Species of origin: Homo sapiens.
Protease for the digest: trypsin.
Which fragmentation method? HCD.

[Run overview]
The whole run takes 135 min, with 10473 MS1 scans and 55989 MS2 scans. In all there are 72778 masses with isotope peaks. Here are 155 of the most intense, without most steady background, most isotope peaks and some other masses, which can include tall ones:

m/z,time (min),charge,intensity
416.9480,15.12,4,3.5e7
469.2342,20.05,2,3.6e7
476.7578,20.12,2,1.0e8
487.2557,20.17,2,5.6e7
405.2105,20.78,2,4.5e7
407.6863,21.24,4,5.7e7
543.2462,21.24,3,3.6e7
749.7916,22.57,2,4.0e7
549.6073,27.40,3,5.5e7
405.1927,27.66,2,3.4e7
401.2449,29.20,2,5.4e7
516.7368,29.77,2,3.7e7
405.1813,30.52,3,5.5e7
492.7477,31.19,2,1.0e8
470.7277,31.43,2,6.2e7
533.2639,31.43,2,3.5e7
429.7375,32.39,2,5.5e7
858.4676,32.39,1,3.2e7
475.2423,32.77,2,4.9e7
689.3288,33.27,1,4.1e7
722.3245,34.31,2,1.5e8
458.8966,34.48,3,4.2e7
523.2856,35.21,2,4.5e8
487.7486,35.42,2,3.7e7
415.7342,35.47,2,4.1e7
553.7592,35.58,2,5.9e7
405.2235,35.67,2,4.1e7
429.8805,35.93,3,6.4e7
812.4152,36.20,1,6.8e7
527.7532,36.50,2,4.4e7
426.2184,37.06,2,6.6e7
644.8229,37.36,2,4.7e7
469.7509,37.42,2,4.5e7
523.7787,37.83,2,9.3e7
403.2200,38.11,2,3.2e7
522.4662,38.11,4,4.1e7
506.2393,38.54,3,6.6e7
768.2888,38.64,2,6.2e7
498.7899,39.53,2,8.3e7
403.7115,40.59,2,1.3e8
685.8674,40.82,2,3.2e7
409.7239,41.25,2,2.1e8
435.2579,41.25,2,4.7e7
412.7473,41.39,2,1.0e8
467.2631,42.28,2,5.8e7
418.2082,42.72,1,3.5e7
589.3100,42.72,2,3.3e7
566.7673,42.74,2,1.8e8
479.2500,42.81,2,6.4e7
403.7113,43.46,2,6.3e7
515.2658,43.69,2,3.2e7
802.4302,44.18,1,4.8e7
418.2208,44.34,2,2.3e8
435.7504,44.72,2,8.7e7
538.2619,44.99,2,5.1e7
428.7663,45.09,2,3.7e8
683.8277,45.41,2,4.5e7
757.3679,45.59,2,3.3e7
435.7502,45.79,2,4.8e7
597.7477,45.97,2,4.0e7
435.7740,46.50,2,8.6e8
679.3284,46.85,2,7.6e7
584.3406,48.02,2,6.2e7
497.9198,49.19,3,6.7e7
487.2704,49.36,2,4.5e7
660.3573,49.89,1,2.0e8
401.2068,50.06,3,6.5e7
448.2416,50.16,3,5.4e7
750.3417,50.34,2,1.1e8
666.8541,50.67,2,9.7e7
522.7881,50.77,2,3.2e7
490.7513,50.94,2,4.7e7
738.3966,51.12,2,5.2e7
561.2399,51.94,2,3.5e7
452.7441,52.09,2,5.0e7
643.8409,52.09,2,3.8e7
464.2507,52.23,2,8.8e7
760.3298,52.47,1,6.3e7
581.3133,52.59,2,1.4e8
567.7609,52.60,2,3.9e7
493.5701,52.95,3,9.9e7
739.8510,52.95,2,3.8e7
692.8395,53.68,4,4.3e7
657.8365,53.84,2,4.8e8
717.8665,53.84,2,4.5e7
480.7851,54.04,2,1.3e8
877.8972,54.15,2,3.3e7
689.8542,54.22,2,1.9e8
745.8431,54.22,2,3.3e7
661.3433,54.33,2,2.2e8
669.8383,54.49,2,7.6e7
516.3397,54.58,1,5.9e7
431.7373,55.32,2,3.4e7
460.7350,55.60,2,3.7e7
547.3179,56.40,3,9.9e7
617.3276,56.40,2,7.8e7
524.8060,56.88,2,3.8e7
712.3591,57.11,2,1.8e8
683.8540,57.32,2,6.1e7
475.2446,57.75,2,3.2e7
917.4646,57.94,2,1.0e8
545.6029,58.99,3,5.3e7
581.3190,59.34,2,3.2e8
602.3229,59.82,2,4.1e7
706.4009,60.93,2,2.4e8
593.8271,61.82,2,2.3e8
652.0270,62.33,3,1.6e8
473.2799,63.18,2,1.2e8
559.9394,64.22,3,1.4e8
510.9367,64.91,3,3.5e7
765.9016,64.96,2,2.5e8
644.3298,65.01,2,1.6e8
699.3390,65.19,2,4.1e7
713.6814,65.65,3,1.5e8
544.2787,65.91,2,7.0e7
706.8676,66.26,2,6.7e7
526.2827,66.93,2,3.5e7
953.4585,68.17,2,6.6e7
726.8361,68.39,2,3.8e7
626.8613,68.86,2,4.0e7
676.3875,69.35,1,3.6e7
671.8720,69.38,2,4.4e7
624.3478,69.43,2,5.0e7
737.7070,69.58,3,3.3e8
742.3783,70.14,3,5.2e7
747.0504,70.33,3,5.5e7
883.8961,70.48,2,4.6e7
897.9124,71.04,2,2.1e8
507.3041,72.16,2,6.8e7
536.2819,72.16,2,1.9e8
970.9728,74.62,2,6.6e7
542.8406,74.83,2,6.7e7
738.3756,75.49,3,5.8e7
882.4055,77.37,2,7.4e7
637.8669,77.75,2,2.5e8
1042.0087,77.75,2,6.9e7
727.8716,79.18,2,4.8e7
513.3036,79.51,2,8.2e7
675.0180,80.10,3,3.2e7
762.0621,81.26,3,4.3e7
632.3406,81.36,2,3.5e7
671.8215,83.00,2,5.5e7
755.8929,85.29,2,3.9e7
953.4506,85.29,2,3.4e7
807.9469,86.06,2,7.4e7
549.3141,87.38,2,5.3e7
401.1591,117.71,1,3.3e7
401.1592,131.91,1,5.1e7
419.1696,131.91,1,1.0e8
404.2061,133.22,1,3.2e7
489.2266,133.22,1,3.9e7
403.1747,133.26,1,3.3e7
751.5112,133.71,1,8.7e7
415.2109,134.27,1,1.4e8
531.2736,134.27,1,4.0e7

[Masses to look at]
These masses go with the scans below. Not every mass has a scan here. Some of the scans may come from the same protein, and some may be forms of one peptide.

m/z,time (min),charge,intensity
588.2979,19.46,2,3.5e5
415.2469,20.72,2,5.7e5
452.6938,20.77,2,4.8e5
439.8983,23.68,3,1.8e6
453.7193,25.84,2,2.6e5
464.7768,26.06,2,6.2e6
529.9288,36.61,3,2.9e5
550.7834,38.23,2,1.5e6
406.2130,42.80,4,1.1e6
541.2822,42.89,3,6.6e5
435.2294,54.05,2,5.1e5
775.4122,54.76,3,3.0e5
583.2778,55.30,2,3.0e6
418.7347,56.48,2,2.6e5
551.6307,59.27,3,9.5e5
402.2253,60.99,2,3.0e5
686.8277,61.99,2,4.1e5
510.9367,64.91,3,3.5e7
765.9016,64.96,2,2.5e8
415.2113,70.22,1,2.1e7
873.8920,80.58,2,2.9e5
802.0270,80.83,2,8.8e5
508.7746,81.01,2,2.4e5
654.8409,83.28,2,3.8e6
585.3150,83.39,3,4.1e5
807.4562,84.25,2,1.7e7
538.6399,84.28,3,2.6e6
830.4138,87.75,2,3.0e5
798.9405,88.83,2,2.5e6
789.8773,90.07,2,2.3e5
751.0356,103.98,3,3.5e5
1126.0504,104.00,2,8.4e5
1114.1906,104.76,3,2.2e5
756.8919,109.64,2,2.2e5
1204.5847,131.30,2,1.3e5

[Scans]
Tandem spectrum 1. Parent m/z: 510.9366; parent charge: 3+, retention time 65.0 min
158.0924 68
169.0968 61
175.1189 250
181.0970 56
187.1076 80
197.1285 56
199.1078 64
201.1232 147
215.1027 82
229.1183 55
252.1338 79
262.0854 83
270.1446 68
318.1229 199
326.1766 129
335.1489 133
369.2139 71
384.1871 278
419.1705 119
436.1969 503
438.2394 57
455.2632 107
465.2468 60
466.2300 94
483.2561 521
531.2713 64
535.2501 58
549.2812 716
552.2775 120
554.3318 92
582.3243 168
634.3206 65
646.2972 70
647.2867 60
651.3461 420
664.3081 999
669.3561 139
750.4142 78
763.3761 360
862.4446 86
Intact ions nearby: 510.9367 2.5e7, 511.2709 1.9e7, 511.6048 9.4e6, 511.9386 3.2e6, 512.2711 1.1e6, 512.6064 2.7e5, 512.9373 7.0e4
Explained peaks: 158.0924 is y1-NH3 | 169.0968 is VS-H2O internal | 175.1189 is y1 | 181.0970 is PT-H2O internal | 187.1076 is VS internal | 197.1285 is b2 | 199.1078 is PT internal | 201.1232 is DL-CO internal | 215.1027 is VD internal | 229.1183 is DL internal | 252.1338 is PTA-H2O internal | 262.0854 is TC[Carbamidomethyl] internal | 270.1446 is PTA internal | 318.1229 is y2-NH3 | 335.1489 is y2 | 369.2139 is b4 | 384.1871 is PTAN internal | 419.1705 is y3-NH3 | 436.1969 is y3 | 455.2632 is a5 | 465.2468 is b5-H2O | 466.2300 is b5-NH3 | 483.2561 is b5 | 531.2713 is y4-H2O | 549.2812 is y4 | 554.3318 is a6 | 582.3243 is b6 | 646.2972 is y5-H2O | 647.2867 is y5-NH3 | 651.3461 is b7-H2O | 664.3081 is y5 | 669.3561 is b7 | 750.4142 is b8-H2O | 763.3761 is y6 | 862.4446 is y7
Proposed peptide: VPTANVSVVDLTC[Carbamidomethyl]R - very strong

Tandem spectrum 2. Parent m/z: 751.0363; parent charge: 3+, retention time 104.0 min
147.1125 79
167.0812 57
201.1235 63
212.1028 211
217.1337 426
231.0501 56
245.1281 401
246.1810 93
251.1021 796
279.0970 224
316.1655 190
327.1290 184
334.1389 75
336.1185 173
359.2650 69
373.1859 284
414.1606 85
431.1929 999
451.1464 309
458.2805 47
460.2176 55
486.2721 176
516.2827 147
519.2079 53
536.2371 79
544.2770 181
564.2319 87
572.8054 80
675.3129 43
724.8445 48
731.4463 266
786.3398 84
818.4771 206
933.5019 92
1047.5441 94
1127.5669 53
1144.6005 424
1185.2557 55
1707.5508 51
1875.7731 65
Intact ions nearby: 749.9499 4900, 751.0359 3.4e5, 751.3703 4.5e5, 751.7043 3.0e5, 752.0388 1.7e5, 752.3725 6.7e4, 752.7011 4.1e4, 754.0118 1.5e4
Explained peaks: 147.1125 is y1 | 212.1028 is PN internal | 217.1337 is PF-CO internal | 245.1281 is PF internal | 246.1810 is y2 | 251.1021 is a2 | 279.0970 is b2 | 316.1655 is PFA internal | 327.1290 is PND internal | 334.1389 is FAD internal | 336.1185 is b3 | 359.2650 is y3 | 373.1859 is PFQ internal | 414.1606 is PNDS internal | 431.1929 is PFAD internal | 451.1464 is b4 | 460.2176 is SPFQ internal | 486.2721 is PFQI internal | 536.2371 is a5 | 544.2770 is PFADI internal | 564.2319 is b5 | 572.8054 is y10²⁺ | 731.4463 is y6 | 818.4771 is y7 | 933.5019 is y8 | 1047.5441 is y9 | 1127.5669 is y10-NH3 | 1144.6005 is y10
Proposed peptide: DYGDLPFADIPNDSPFQIVK - very strong

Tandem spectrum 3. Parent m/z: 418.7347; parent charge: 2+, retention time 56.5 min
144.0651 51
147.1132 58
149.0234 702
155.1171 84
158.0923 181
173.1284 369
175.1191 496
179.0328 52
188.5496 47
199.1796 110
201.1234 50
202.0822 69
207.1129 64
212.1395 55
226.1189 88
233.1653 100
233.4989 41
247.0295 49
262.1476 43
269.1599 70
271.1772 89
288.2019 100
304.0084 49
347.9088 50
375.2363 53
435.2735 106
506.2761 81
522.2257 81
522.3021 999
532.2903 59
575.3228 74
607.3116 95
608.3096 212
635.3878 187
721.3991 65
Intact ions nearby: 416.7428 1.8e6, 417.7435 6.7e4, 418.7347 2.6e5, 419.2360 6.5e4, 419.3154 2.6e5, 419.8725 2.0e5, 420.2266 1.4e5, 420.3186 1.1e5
Explained peaks: 158.0923 is y1-NH3 | 173.1284 is SL-CO internal | 175.1191 is y1 | 201.1234 is SL internal | 202.0822 is b3 | 271.1772 is y2-NH3 | 288.2019 is y2 | 435.2735 is y3 | 522.3021 is y4 | 635.3878 is y5
Proposed peptide: GGSLSFLR - very strong

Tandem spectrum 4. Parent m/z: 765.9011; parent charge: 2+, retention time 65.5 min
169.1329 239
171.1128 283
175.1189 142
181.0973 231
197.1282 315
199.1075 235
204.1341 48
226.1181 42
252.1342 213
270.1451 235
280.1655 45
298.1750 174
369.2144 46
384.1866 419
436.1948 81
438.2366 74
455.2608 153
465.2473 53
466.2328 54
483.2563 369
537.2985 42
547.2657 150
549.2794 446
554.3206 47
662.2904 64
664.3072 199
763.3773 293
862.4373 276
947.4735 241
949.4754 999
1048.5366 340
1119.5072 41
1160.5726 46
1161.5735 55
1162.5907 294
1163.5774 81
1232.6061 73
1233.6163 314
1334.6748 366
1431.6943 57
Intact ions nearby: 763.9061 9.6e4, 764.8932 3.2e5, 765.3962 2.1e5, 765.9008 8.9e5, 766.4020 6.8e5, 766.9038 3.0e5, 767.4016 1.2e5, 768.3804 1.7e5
The same neutral mass as scan 1, in a different charge state and at about the same time. Shared peaks include scan 1's b4, b5, y1, y3, y4, y5, y6 and y7.
Explained peaks: 169.1329 is a2 | 171.1128 is PT-CO internal | 175.1189 is y1 | 181.0973 is PT-H2O internal | 197.1282 is b2 | 199.1075 is PT internal | 252.1342 is PTA-H2O internal | 270.1451 is PTA internal | 280.1655 is b3-H2O | 298.1750 is b3 | 369.2144 is b4 | 384.1866 is PTAN internal | 436.1948 is y3 | 455.2608 is a5 | 465.2473 is b5-H2O | 466.2328 is b5-NH3 | 483.2563 is b5 | 549.2794 is y4 | 664.3072 is y5 | 763.3773 is y6 | 862.4373 is y7 | 949.4754 is y8 | 1048.5366 is y9 | 1162.5907 is y10 | 1233.6163 is y11 | 1334.6748 is y12
Proposed peptide: VPTANVSVVDLTC[Carbamidomethyl]R - very strong

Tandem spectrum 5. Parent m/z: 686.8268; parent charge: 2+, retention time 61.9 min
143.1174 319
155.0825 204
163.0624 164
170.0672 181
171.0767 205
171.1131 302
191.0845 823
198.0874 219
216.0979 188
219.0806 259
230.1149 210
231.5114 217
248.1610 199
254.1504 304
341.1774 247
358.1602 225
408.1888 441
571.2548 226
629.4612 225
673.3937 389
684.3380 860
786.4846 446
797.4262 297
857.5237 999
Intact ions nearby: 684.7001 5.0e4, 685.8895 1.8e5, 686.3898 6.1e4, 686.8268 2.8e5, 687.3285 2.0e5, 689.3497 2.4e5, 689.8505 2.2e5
Explained peaks: 155.0825 is b2-CH4SO | 191.0845 is a2 | 219.0806 is b2 | 248.1610 is y2 | 358.1602 is EDL internal | 408.1888 is y3 | 571.2548 is y4 | 684.3380 is y5 | 797.4262 is y6
Proposed peptide: M[Oxidation]AEDLILYC[Carbamidomethyl]TK - very strong

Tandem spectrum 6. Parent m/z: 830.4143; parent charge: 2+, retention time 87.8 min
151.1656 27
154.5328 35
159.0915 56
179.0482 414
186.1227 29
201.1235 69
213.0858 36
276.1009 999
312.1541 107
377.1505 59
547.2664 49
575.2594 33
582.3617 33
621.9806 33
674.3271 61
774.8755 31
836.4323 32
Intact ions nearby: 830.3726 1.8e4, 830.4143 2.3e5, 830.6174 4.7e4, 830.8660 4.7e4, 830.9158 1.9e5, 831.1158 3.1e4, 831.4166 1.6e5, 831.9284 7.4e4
Explained peaks: 159.0915 is imm W | 179.0482 is y1 | 186.1227 is b2 | 201.1235 is VT internal | 213.0858 is PD internal | 276.1009 is y2 | 312.1541 is PDV internal | 377.1505 is y3 | 575.2594 is PGFSW internal | 674.3271 is PGFSWV internal
Proposed peptide: GKIPDVPGFSWVTPC[Carbamidomethyl] - weak

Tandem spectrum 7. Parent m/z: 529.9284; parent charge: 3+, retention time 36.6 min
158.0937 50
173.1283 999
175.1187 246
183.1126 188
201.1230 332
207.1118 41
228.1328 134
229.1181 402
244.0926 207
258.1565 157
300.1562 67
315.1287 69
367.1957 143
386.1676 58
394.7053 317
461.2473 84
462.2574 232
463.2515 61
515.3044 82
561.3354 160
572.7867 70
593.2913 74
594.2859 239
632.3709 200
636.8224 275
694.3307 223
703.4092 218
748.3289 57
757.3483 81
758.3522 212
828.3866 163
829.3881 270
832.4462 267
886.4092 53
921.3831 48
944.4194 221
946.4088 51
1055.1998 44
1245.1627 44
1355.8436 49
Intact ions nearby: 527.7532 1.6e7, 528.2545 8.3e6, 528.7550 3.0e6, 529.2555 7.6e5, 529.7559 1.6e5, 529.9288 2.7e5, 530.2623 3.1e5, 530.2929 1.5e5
Explained peaks: 158.0937 is y1-NH3 | 173.1283 is a2 | 175.1187 is y1 | 183.1126 is b2-H2O | 201.1230 is b2 | 229.1181 is LD internal | 244.0926 is DGA internal | 258.1565 is y4²⁺ | 315.1287 is DGAA internal | 394.7053 is y7²⁺ | 515.3044 is y4 | 572.7867 is y11²⁺ | 636.8224 is y13²⁺ | 694.3307 is y14²⁺ | 886.4092 is y8-NH3
Proposed peptide: SLDGAAAVDSADRSPR - strong

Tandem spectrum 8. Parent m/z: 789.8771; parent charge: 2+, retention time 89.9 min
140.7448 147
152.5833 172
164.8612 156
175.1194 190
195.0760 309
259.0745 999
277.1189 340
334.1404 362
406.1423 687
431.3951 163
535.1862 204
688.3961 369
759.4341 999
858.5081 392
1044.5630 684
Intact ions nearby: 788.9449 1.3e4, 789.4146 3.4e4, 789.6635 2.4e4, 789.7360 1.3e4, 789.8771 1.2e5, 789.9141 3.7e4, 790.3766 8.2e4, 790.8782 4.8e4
Explained peaks: 175.1194 is y1 | 195.0760 is b2-CH4SO | 259.0745 is b2 | 277.1189 is FE internal | 334.1404 is FEG internal | 406.1423 is b3 | 535.1862 is b4 | 688.3961 is y6 | 759.4341 is y7 | 858.5081 is y8 | 1044.5630 is y10
Proposed peptide: [Gln->pyro-Glu]-QM[Oxidation]FEGEVASLEALR - very strong

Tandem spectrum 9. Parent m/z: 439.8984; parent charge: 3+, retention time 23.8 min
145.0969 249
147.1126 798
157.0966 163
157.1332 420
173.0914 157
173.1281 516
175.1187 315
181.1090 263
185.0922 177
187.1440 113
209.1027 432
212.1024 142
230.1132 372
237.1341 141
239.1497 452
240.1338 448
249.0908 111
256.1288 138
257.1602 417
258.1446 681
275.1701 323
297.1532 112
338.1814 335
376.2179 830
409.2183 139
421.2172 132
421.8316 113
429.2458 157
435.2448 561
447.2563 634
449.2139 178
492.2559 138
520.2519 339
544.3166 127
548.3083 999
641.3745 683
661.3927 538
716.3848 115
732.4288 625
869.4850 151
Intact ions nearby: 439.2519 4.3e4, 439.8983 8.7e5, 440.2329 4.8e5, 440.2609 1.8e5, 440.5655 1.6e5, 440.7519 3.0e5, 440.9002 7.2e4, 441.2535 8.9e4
Explained peaks: 145.0969 is TA-CO internal | 147.1126 is y1 | 173.0914 is TA internal | 181.1090 is HA-CO internal | 185.0922 is b2-CH4SO | 209.1027 is HA internal | 212.1024 is TQ-H2O internal | 230.1132 is TQ internal | 237.1341 is VH internal | 249.0908 is b2 | 257.1602 is y2-H2O | 258.1446 is y2-NH3 | 275.1701 is y2 | 338.1814 is TVH internal | 376.2179 is y3 | 409.2183 is TVHA internal | 429.2458 is y4-H2O | 435.2448 is y8²⁺ | 447.2563 is y4 | 449.2139 is b4 | 548.3083 is y5 | 661.3927 is y6 | 732.4288 is y7 | 869.4850 is y8
Proposed peptide: M[Oxidation]TTVHAITATQK - very strong

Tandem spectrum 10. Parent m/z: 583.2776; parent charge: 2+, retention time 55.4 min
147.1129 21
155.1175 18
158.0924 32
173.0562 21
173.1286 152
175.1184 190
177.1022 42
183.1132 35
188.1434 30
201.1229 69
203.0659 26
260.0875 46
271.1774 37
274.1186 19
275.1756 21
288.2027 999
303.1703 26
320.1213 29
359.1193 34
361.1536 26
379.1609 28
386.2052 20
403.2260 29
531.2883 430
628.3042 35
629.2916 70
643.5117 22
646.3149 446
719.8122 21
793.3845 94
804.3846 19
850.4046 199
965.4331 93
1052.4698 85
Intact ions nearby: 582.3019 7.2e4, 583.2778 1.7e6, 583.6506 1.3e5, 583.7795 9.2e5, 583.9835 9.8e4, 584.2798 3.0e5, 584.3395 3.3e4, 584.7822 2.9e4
Explained peaks: 158.0924 is y1-NH3 | 173.0562 is DG internal | 173.1286 is a2 | 175.1184 is y1 | 183.1132 is b2-H2O | 201.1229 is b2 | 203.0659 is SD internal | 260.0875 is SDG internal | 271.1774 is y2-NH3 | 288.2027 is y2 | 793.3845 is y7 | 850.4046 is y8 | 965.4331 is y9 | 1052.4698 is y10
Proposed peptide: LSDGDMTSALR - very strong

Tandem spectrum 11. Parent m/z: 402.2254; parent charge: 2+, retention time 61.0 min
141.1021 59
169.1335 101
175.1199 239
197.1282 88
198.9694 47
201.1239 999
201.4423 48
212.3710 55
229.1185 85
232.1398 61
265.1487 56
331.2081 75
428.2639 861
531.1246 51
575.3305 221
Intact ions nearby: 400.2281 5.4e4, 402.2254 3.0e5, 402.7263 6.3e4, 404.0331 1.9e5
Explained peaks: 169.1335 is PV-CO internal | 175.1199 is y1 | 197.1282 is PV internal | 201.1239 is a2 | 229.1185 is b2 | 232.1398 is y2 | 331.2081 is y3 | 428.2639 is y4 | 575.3305 is y5
Proposed peptide: DLFPVGR - very strong

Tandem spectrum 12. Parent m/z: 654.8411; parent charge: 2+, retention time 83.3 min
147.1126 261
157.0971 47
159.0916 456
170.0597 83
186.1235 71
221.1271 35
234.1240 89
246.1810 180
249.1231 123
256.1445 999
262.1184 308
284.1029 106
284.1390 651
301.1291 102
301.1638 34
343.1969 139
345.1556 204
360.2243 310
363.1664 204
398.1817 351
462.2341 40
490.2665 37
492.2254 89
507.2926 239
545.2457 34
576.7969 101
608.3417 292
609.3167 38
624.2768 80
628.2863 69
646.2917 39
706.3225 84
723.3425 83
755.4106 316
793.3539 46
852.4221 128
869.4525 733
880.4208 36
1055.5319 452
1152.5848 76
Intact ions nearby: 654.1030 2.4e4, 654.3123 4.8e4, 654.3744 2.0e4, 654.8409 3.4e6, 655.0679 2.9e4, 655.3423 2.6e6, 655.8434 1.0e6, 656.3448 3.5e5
Explained peaks: 147.1126 is y1 | 157.0971 is b2 | 159.0916 is imm W | 221.1271 is FT-CO internal | 234.1240 is NF-CO internal | 246.1810 is y2 | 249.1231 is FT internal | 256.1445 is PW-CO internal | 262.1184 is NF internal | 284.1390 is PW internal | 301.1291 is WN internal | 343.1969 is y3-NH3 | 345.1556 is NFT-H2O internal | 360.2243 is y3 | 363.1664 is NFT internal | 398.1817 is PWN internal | 462.2341 is TFNV internal | 490.2665 is y4-NH3 | 507.2926 is y4 | 576.7969 is y9²⁺ | 608.3417 is y5 | 755.4106 is y6 | 852.4221 is y7-NH3 | 869.4525 is y7 | 1055.5319 is y8 | 1152.5848 is y9
Proposed peptide: GVPWNFTFNVK - very strong

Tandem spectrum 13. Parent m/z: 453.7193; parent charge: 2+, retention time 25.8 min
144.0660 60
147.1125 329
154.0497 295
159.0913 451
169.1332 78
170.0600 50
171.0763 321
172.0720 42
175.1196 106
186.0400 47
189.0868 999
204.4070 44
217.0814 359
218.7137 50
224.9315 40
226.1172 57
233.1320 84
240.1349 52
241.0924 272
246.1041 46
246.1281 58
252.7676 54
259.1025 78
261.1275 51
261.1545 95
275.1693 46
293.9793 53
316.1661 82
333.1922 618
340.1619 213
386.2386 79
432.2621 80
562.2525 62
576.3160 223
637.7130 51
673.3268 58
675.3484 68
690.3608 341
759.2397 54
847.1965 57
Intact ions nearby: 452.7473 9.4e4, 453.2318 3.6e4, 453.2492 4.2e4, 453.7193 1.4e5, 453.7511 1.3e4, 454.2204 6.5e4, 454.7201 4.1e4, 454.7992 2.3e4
Explained peaks: 147.1125 is y1 | 159.0913 is imm W | 172.0720 is NG internal | 189.0868 is a2 | 217.0814 is b2 | 241.0924 is NGS-H2O internal | 259.1025 is NGS internal | 316.1661 is y2-NH3 | 333.1922 is y2 | 432.2621 is y3 | 576.3160 is y5 | 673.3268 is y6-NH3 | 690.3608 is y6
Proposed peptide: SENGSVWK - very strong

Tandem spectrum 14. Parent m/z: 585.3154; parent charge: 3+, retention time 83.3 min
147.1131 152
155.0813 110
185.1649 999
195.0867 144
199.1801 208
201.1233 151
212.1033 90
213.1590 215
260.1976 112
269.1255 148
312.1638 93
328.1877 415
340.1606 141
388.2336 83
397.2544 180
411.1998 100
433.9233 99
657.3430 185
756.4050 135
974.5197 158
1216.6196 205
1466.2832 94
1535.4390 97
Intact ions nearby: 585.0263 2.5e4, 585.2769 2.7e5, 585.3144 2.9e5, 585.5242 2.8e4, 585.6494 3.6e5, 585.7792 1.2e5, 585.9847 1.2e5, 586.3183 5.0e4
Explained peaks: 147.1131 is y1 | 155.0813 is PG internal | 185.1649 is a2 | 212.1033 is PGG internal | 213.1590 is b2 | 260.1976 is y2 | 269.1255 is PGGG internal | 328.1877 is b3 | 340.1606 is PGGGA internal | 397.2544 is y3 | 411.1998 is PGGGAA internal | 657.3430 is y5 | 756.4050 is y6 | 974.5197 is y8 | 1216.6196 is y12
Proposed peptide: VIDLPGGGAAFVMEHLK - very strong

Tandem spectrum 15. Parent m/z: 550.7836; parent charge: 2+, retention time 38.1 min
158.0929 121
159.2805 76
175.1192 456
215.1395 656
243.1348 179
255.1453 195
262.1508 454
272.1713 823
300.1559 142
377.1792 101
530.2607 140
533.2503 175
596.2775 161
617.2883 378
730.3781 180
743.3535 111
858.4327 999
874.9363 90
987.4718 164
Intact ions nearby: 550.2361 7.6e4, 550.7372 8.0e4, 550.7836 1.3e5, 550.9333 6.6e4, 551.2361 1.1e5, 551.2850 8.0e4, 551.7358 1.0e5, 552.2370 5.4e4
Explained peaks: 158.0929 is y1-NH3 | 175.1192 is y1 | 215.1395 is a2 | 243.1348 is b2 | 255.1453 is y2-NH3 | 272.1713 is y2 | 300.1559 is b3 | 530.2607 is y4 | 617.2883 is y5 | 730.3781 is y6 | 858.4327 is y8 | 987.4718 is y9
Proposed peptide: LEGALSEEPR - very strong

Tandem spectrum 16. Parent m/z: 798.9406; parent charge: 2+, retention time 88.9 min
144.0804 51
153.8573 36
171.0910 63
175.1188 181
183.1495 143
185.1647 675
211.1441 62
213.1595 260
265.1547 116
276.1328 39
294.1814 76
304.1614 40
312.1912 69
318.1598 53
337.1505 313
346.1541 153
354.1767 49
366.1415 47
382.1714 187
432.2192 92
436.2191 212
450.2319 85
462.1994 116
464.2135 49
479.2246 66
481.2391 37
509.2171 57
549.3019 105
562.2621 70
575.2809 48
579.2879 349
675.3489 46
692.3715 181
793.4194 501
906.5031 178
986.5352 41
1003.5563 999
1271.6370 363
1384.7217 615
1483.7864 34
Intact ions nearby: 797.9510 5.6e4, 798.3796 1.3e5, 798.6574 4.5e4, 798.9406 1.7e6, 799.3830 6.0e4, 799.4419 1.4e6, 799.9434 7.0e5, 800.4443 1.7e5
Explained peaks: 175.1188 is y1 | 183.1495 is PI-CO internal | 185.1647 is a2 | 211.1441 is PI internal | 213.1595 is b2 | 276.1328 is FQ internal | 294.1814 is PIT-H2O internal | 304.1614 is y2 | 312.1912 is PIT internal | 366.1415 is N[Ammonia-loss]GNP internal | 382.1714 is IN[Ammonia-loss]GN internal | 432.2192 is y3 | 562.2621 is y4-NH3 | 579.2879 is y4 | 675.3489 is y5-NH3 | 692.3715 is y5 | 793.4194 is y6 | 906.5031 is y7 | 986.5352 is y8-NH3 | 1003.5563 is y8 | 1271.6370 is y11 | 1384.7217 is y12 | 1483.7864 is y13
Proposed peptide: LVIN[Ammonia-loss]GNPITIFQER - very weak; else LVINGN[Ammonia-loss]PITIFQER - very weak

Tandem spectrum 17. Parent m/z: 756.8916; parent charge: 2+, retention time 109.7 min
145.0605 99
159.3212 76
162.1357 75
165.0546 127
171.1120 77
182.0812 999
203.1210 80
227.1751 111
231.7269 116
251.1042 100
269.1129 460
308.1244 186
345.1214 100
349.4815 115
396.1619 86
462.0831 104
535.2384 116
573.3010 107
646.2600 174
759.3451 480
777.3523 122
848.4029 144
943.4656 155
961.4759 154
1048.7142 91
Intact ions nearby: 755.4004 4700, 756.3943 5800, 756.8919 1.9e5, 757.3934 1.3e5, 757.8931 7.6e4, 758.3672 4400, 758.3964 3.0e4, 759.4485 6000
Explained peaks: 145.0605 is GS internal | 171.1120 is LG internal | 182.0812 is y1 | 227.1751 is LL internal | 251.1042 is y2-H2O | 269.1129 is y2 | 308.1244 is y3-H2O | 345.1214 is PC[Carbamidomethyl]S internal | 759.3451 is b7-H2O | 777.3523 is b7 | 943.4656 is b9-H2O | 961.4759 is b9
Proposed peptide: LPC[Carbamidomethyl]SFATLALLGSY - strong

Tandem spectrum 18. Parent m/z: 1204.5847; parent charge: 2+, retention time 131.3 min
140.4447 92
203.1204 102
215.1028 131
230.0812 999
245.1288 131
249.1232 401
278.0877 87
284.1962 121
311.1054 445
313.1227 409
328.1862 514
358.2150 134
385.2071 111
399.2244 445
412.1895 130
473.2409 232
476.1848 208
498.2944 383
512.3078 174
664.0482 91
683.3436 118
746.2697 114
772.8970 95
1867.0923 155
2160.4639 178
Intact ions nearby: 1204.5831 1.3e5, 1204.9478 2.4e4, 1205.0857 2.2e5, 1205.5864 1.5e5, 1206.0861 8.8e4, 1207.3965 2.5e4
Explained peaks: 215.1028 is b2 | 249.1232 is y2-CH4SO | 284.1962 is IVA internal | 313.1227 is y2 | 328.1862 is b3 | 358.2150 is PFI internal | 399.2244 is DIVA internal | 412.1895 is y3-CH4SO | 473.2409 is DPFI internal | 476.1848 is y3 | 498.2944 is b5
Proposed peptide: VDIVAINDPFIDLNYMVYM[Oxidation]F - strong

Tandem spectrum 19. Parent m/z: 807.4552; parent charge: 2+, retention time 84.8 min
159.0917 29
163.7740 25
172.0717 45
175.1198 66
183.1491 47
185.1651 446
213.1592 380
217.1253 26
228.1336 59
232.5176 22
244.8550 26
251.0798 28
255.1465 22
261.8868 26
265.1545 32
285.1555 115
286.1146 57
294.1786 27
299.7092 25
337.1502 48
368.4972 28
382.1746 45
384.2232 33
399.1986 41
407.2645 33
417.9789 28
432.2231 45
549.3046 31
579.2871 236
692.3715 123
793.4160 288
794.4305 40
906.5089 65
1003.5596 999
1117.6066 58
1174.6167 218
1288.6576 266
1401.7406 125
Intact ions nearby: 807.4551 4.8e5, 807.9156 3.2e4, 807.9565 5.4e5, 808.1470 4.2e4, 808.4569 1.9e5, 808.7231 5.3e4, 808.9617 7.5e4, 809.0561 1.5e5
Explained peaks: 172.0717 is NG internal | 175.1198 is y1 | 185.1651 is a2 | 213.1592 is b2 | 228.1336 is IN internal | 285.1555 is ING internal | 286.1146 is NGN internal | 384.2232 is VING internal | 399.1986 is INGN internal | 432.2231 is y3 | 579.2871 is y4 | 692.3715 is y5 | 793.4160 is y6 | 906.5089 is y7 | 1003.5596 is y8 | 1117.6066 is y9 | 1174.6167 is y10 | 1288.6576 is y11 | 1401.7406 is y12
Proposed peptide: LVINGNPITIFQER - very strong

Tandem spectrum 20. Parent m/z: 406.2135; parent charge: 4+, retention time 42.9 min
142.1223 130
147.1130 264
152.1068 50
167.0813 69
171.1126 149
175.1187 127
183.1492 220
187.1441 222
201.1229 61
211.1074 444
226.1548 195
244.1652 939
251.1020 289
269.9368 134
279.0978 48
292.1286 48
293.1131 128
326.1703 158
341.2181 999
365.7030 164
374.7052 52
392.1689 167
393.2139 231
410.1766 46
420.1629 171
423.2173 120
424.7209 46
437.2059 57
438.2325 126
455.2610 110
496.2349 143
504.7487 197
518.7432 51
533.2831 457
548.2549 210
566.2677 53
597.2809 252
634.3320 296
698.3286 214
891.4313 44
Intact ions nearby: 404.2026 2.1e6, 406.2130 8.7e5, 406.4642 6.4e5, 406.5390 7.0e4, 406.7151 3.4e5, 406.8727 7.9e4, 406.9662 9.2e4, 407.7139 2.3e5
Explained peaks: 147.1130 is y1 | 171.1126 is y3²⁺ | 226.1548 is y2-H2O | 244.1652 is y2 | 251.1020 is DY-CO internal | 279.0978 is DY internal | 326.1703 is PID internal | 341.2181 is y3 | 420.1629 is b4-H2O | 438.2325 is y4-NH3 | 455.2610 is y4 | 518.7432 is b9-H2O²⁺ | 548.2549 is b5-H2O | 566.2677 is b5 | 891.4313 is b8
Proposed peptide: EGNHKPIDYLNPPK - strong

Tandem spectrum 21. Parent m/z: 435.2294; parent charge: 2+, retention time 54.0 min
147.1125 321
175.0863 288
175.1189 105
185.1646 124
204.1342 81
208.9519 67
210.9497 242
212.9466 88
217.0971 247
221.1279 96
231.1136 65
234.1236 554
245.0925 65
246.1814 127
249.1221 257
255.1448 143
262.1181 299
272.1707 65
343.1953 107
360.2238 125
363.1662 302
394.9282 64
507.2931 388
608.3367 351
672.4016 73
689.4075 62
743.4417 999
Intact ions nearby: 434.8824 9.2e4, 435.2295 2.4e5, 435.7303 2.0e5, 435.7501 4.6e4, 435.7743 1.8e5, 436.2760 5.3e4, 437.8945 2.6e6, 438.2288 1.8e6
Relative to scan 12, this peptide measures about 439.22 Da lighter. The peaks in common include that scan's y1, y2, y3, y4 and y5.
Explained peaks: 147.1125 is y1 | 221.1279 is FT-CO internal | 231.1136 is FT-H2O internal | 234.1236 is a2 | 245.0925 is b2-NH3 | 246.1814 is y2 | 249.1221 is FT internal | 262.1181 is b2 | 343.1953 is y3-NH3 | 360.2238 is y3 | 363.1662 is b3 | 507.2931 is y4 | 608.3367 is y5
Proposed peptide: NFTFNVK - very strong

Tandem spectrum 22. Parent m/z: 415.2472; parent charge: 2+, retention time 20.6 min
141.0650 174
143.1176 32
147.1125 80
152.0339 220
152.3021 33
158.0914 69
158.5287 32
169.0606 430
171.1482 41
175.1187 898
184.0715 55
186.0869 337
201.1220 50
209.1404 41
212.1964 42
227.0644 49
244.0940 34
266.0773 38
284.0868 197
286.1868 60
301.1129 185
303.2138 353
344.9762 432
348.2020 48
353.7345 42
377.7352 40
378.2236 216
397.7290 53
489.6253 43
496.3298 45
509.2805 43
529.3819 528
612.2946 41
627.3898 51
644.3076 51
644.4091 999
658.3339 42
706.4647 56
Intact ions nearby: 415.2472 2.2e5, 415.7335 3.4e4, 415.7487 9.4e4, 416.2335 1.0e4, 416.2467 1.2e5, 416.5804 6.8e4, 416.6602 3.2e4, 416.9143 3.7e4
Explained peaks: 158.0914 is a2 | 169.0606 is b2-NH3 | 175.1187 is y1 | 186.0869 is b2 | 244.0940 is QD internal | 284.0868 is b3-NH3 | 286.1868 is y2-NH3 | 301.1129 is b3 | 303.2138 is y2 | 377.7352 is y6-H2O²⁺ | 378.2236 is y6-NH3²⁺ | 529.3819 is y4 | 644.4091 is y5
Proposed peptide: GQDLLKR - strong

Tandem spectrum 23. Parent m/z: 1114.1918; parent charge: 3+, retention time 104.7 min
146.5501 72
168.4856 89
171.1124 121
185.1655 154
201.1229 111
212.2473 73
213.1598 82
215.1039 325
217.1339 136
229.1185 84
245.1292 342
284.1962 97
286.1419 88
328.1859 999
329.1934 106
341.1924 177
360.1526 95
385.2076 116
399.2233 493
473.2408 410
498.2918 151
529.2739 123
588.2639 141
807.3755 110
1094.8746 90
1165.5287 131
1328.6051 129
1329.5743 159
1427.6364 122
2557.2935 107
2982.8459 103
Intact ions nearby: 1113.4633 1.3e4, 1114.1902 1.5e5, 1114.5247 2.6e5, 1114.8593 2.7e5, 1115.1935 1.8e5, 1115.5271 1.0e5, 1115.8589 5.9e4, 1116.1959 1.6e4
Relative to scan 18, this peptide measures about 932.40 Da heavier. Shared peaks include scan 18's b2, b3 and b5.
Explained peaks: 215.1039 is b2 | 284.1962 is IVA internal | 328.1859 is b3 | 341.1924 is y3 | 360.1526 is DPF internal | 399.2233 is DIVA internal | 473.2408 is DPFI internal | 498.2918 is b5 | 529.2739 is y5 | 807.3755 is y7 | 1165.5287 is y10-CH4SO
Proposed peptide: VDIVAINDPFIDLNYM[Oxidation]VYM[Oxidation]FQYDSTHGK - weak

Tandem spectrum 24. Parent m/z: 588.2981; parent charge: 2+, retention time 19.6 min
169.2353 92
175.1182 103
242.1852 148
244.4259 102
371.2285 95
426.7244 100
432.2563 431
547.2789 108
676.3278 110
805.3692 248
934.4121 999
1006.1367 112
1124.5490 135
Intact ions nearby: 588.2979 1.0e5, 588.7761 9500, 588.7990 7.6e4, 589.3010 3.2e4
Explained peaks: 175.1182 is y1 | 242.1852 is b2 | 371.2285 is b3 | 432.2563 is y4 | 547.2789 is y5 | 676.3278 is y6 | 805.3692 is y7 | 934.4121 is y8
Proposed peptide: LKEEEN[Deamidated]TVGR - very strong

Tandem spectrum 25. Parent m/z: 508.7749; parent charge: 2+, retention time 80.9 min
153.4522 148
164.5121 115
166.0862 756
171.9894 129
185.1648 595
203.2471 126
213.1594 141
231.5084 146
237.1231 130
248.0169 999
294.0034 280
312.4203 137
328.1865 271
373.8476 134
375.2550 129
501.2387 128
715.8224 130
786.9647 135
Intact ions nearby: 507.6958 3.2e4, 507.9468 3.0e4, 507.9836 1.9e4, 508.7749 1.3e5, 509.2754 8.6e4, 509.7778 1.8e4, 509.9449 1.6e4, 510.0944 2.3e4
Against scan 14, the neutral mass is about 737.39 Da lighter. The peaks in common include that scan's b2 and b3. Shifted by that mass: scan 14's y8 to 237.1231 (y2 here).
Explained peaks: 166.0862 is y1 | 185.1648 is a2 | 213.1594 is b2 | 237.1231 is y2 | 328.1865 is b3
Proposed peptide: VIDLPGGGAAF - moderate

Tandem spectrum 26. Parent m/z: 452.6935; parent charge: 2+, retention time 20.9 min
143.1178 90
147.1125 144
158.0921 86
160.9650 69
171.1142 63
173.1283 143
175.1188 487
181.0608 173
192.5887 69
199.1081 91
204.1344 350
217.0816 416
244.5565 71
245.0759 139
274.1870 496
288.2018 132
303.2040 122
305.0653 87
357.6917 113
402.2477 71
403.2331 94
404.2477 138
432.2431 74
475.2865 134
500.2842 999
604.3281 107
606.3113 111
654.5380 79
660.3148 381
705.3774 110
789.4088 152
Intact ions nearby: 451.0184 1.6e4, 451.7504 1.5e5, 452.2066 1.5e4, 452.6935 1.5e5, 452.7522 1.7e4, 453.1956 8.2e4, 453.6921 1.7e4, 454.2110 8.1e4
Explained peaks: 158.0921 is y1-NH3 | 175.1188 is y1 | 217.0816 is a2 | 245.0759 is b2 | 274.1870 is y2 | 403.2331 is y3 | 500.2842 is y4 | 660.3148 is y5
Proposed peptide: DEC[Carbamidomethyl]PEVR - very strong
Likely also present: LGQEATVGK/2 at m/z 451.75, with 147.1125 is y1 | 171.1142 is b2 | 204.1344 is y2 | 303.2040 is y3 | 404.2477 is y4 | 475.2865 is y5 | 604.3281 is y6 | 789.4088 is y8

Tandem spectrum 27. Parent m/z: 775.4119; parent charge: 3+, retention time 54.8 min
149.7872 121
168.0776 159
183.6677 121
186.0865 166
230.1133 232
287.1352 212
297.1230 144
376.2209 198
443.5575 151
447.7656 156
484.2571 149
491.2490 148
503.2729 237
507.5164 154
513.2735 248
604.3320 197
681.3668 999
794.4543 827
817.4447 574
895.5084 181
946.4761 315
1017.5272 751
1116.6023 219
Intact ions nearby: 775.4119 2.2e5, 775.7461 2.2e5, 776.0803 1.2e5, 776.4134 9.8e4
Explained peaks: 186.0865 is QG internal | 230.1133 is TQ internal | 287.1352 is TQG internal | 376.2209 is y4 | 491.2490 is y5 | 503.2729 is b10-H2O²⁺ | 513.2735 is b5 | 604.3320 is y6 | 681.3668 is b7 | 794.4543 is b8 | 817.4447 is y9 | 895.5084 is b9 | 946.4761 is y10 | 1017.5272 is y11 | 1116.6023 is y12
Proposed peptide: RPTSAPAITQGQVAEGGVLDASAK - strong

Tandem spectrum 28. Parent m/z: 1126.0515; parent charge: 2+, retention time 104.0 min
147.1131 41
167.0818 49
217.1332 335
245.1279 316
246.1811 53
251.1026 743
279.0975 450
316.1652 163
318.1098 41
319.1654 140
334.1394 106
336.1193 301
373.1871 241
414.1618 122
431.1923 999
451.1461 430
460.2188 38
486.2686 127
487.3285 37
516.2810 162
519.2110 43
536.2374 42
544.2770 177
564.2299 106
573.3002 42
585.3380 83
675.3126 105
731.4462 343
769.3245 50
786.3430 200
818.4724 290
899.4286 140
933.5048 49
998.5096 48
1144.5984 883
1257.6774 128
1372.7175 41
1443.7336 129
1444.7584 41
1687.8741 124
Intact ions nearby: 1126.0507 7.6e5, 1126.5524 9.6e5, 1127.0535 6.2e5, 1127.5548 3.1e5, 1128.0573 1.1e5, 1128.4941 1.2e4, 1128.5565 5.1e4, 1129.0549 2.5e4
The same neutral mass as scan 2, in a different charge state and at about the same time. Shared peaks include that scan's b4, b5, y1, y2, y6, y7, y8 and y10.
Explained peaks: 147.1131 is y1 | 217.1332 is PF-CO internal | 245.1279 is PF internal | 246.1811 is y2 | 251.1026 is a2 | 279.0975 is b2 | 316.1652 is PFA internal | 318.1098 is b3-H2O | 334.1394 is FAD internal | 336.1193 is b3 | 373.1871 is PFQ internal | 414.1618 is PNDS internal | 431.1923 is PFAD internal | 451.1461 is b4 | 460.2188 is SPFQ internal | 486.2686 is PFQI internal | 487.3285 is y4 | 536.2374 is a5 | 544.2770 is PFADI internal | 564.2299 is b5 | 585.3380 is PFQIV internal | 731.4462 is y6 | 818.4724 is y7 | 933.5048 is y8 | 1144.5984 is y10 | 1257.6774 is y11 | 1372.7175 is y12 | 1687.8741 is y15
Proposed peptide: DYGDLPFADIPNDSPFQIVK - very strong

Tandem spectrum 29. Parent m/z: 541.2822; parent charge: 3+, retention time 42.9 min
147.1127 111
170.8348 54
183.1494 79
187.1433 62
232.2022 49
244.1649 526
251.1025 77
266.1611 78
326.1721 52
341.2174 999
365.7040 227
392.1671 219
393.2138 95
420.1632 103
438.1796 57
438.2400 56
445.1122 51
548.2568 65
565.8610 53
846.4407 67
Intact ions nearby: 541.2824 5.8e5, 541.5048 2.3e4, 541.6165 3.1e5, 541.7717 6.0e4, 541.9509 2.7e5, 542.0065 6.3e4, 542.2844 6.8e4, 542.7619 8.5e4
Same neutral mass as scan 20, in a different charge state and at about the same time. The peaks in common include scan 20's y1, y2 and y3.
Explained peaks: 147.1127 is y1 | 244.1649 is y2 | 266.1611 is HK internal | 326.1721 is PID internal | 341.2174 is y3 | 420.1632 is b4-H2O | 438.1796 is b4 | 438.2400 is y4-NH3 | 548.2568 is b5-H2O | 846.4407 is y7
Proposed peptide: EGNHKPIDYLNPPK - strong

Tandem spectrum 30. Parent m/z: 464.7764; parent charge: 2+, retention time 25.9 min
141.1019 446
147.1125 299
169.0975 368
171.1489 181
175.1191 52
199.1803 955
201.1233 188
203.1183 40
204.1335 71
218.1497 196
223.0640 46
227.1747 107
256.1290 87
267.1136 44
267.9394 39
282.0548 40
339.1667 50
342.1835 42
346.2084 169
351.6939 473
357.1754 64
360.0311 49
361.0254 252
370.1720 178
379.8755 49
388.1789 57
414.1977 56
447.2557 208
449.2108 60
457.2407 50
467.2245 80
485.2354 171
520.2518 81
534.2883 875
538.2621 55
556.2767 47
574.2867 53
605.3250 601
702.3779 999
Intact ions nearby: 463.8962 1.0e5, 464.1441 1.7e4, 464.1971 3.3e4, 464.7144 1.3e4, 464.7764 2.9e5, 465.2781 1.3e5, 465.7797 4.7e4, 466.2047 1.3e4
Explained peaks: 141.1019 is PA-CO internal | 147.1125 is y1 | 169.0975 is PA internal | 199.1803 is a2 | 201.1233 is y2-NH3 | 218.1497 is y2 | 227.1747 is b2 | 256.1290 is PAS internal | 346.2084 is y4 | 351.6939 is y8²⁺ | 357.1754 is PAST internal | 414.1977 is PASTG internal | 447.2557 is y5 | 485.2354 is PASTGA internal | 534.2883 is y6 | 605.3250 is y7 | 702.3779 is y8
Proposed peptide: IIPASTGAAK - very strong

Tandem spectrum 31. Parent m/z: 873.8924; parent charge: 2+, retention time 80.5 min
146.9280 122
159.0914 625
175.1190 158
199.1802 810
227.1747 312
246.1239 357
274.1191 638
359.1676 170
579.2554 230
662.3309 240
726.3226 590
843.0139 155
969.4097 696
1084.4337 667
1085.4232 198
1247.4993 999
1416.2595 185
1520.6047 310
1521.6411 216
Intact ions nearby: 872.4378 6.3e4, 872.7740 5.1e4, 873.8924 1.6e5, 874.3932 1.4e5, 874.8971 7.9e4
Explained peaks: 159.0914 is imm W | 175.1190 is y1 | 199.1802 is a2 | 227.1747 is b2 | 246.1239 is SW-CO internal | 274.1191 is SW internal | 359.1676 is y3 | 579.2554 is y5 | 726.3226 is y6 | 969.4097 is y8 | 1084.4337 is y9 | 1247.4993 is y10 | 1520.6047 is y12
Proposed peptide: LISWYDNEFGYSN[Ammonia-loss]R - moderate

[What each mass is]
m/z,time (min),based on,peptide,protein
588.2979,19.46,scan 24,LKEEEN[Deamidated]TVGR,FN3K
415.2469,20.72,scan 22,GQDLLKR,EPB41
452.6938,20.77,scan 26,DEC[Carbamidomethyl]PEVR,PPP2R1A
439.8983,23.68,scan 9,M[Oxidation]TTVHAITATQK,GAPDH
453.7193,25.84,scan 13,SENGSVWK,ANK1
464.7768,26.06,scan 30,IIPASTGAAK,GAPDH (or a close relative)
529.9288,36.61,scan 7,SLDGAAAVDSADRSPR,EPB41
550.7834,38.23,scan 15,LEGALSEEPR,ANK1
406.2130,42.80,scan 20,EGNHKPIDYLNPPK,ARG1
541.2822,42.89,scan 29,EGNHKPIDYLNPPK,ARG1
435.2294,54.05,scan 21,NFTFNVK,EPB41
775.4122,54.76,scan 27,RPTSAPAITQGQVAEGGVLDASAK,EPB41
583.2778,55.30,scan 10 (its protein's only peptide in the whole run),LSDGDMTSALR,ATRIP (rests on one peptide)
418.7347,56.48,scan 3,GGSLSFLR,ANK1
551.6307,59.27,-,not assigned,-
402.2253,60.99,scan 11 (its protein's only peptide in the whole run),DLFPVGR,CRYZL1 (rests on one peptide)
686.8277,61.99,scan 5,M[Oxidation]AEDLILYC[Carbamidomethyl]TK,ASL
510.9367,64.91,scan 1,VPTANVSVVDLTC[Carbamidomethyl]R,GAPDH
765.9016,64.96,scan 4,VPTANVSVVDLTC[Carbamidomethyl]R,GAPDH
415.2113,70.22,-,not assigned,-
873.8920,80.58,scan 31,LISWYDNEFGYSN[Ammonia-loss]R (uncertain),"GAPDH, if the peptide is right"
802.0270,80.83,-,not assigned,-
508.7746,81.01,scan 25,VIDLPGGGAAF (uncertain),"FN3K, if the peptide is right"
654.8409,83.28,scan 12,GVPWNFTFNVK,EPB41
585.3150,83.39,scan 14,VIDLPGGGAAFVMEHLK,FN3K
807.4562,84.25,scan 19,LVINGNPITIFQER,GAPDH
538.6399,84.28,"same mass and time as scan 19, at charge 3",LVINGNPITIFQER,GAPDH
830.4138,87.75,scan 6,GKIPDVPGFSWVTPC[Carbamidomethyl] (only a guess),"ARG1, if the peptide is right"
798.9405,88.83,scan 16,LVIN[Ammonia-loss]GNPITIFQER (only a guess),"GAPDH, if the peptide is right"
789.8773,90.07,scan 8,[Gln->pyro-Glu]-QM[Oxidation]FEGEVASLEALR,FN3K
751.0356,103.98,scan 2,DYGDLPFADIPNDSPFQIVK,ARG1
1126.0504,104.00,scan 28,DYGDLPFADIPNDSPFQIVK,ARG1
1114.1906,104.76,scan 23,VDIVAINDPFIDLNYM[Oxidation]VYM[Oxidation]FQYDSTHGK (uncertain),"GAPDH, if the peptide is right"
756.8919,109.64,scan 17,LPC[Carbamidomethyl]SFATLALLGSY,EPB41
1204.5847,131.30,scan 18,VDIVAINDPFIDLNYMVYM[Oxidation]F,GAPDH

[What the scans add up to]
- Scans 1, 4, 9, 18, 19 and 30: 5 peptides of Glyceraldehyde-3-phosphate dehydrogenase (GAPDH, P04406). These scans cover residues 28-47, 67-80, 175-186, 206-215 and 235-248 of its 335 residues. 1 of the peptides could also come from a close relative. Scans 16, 23 and 31 may belong here too.
- Scans 2, 20, 28 and 29: 2 peptides of Arginase-1 (ARG1, P05089). These scans cover residues 49-68 and 309-322 of its 322 residues. Scan 6 may belong here too.
- Scans 3, 13 and 15: 3 peptides of Ankyrin-1 (ANK1, P16157). These scans cover residues 1011-1018, 1337-1344 and 1602-1611 of its 1881 residues.
- Scans 7, 12, 17, 21, 22 and 27: 6 peptides of Protein 4.1 (EPB41, P11171). These scans cover residues 232-238, 277-287, 318-331 and 542-580 of its 864 residues.
- Scans 8, 14 and 24: 3 peptides of Fructosamine-3-kinase (FN3K, Q9H479). These scans cover residues 50-63, 76-92 and 121-130 of its 309 residues. Scan 25 may belong here too.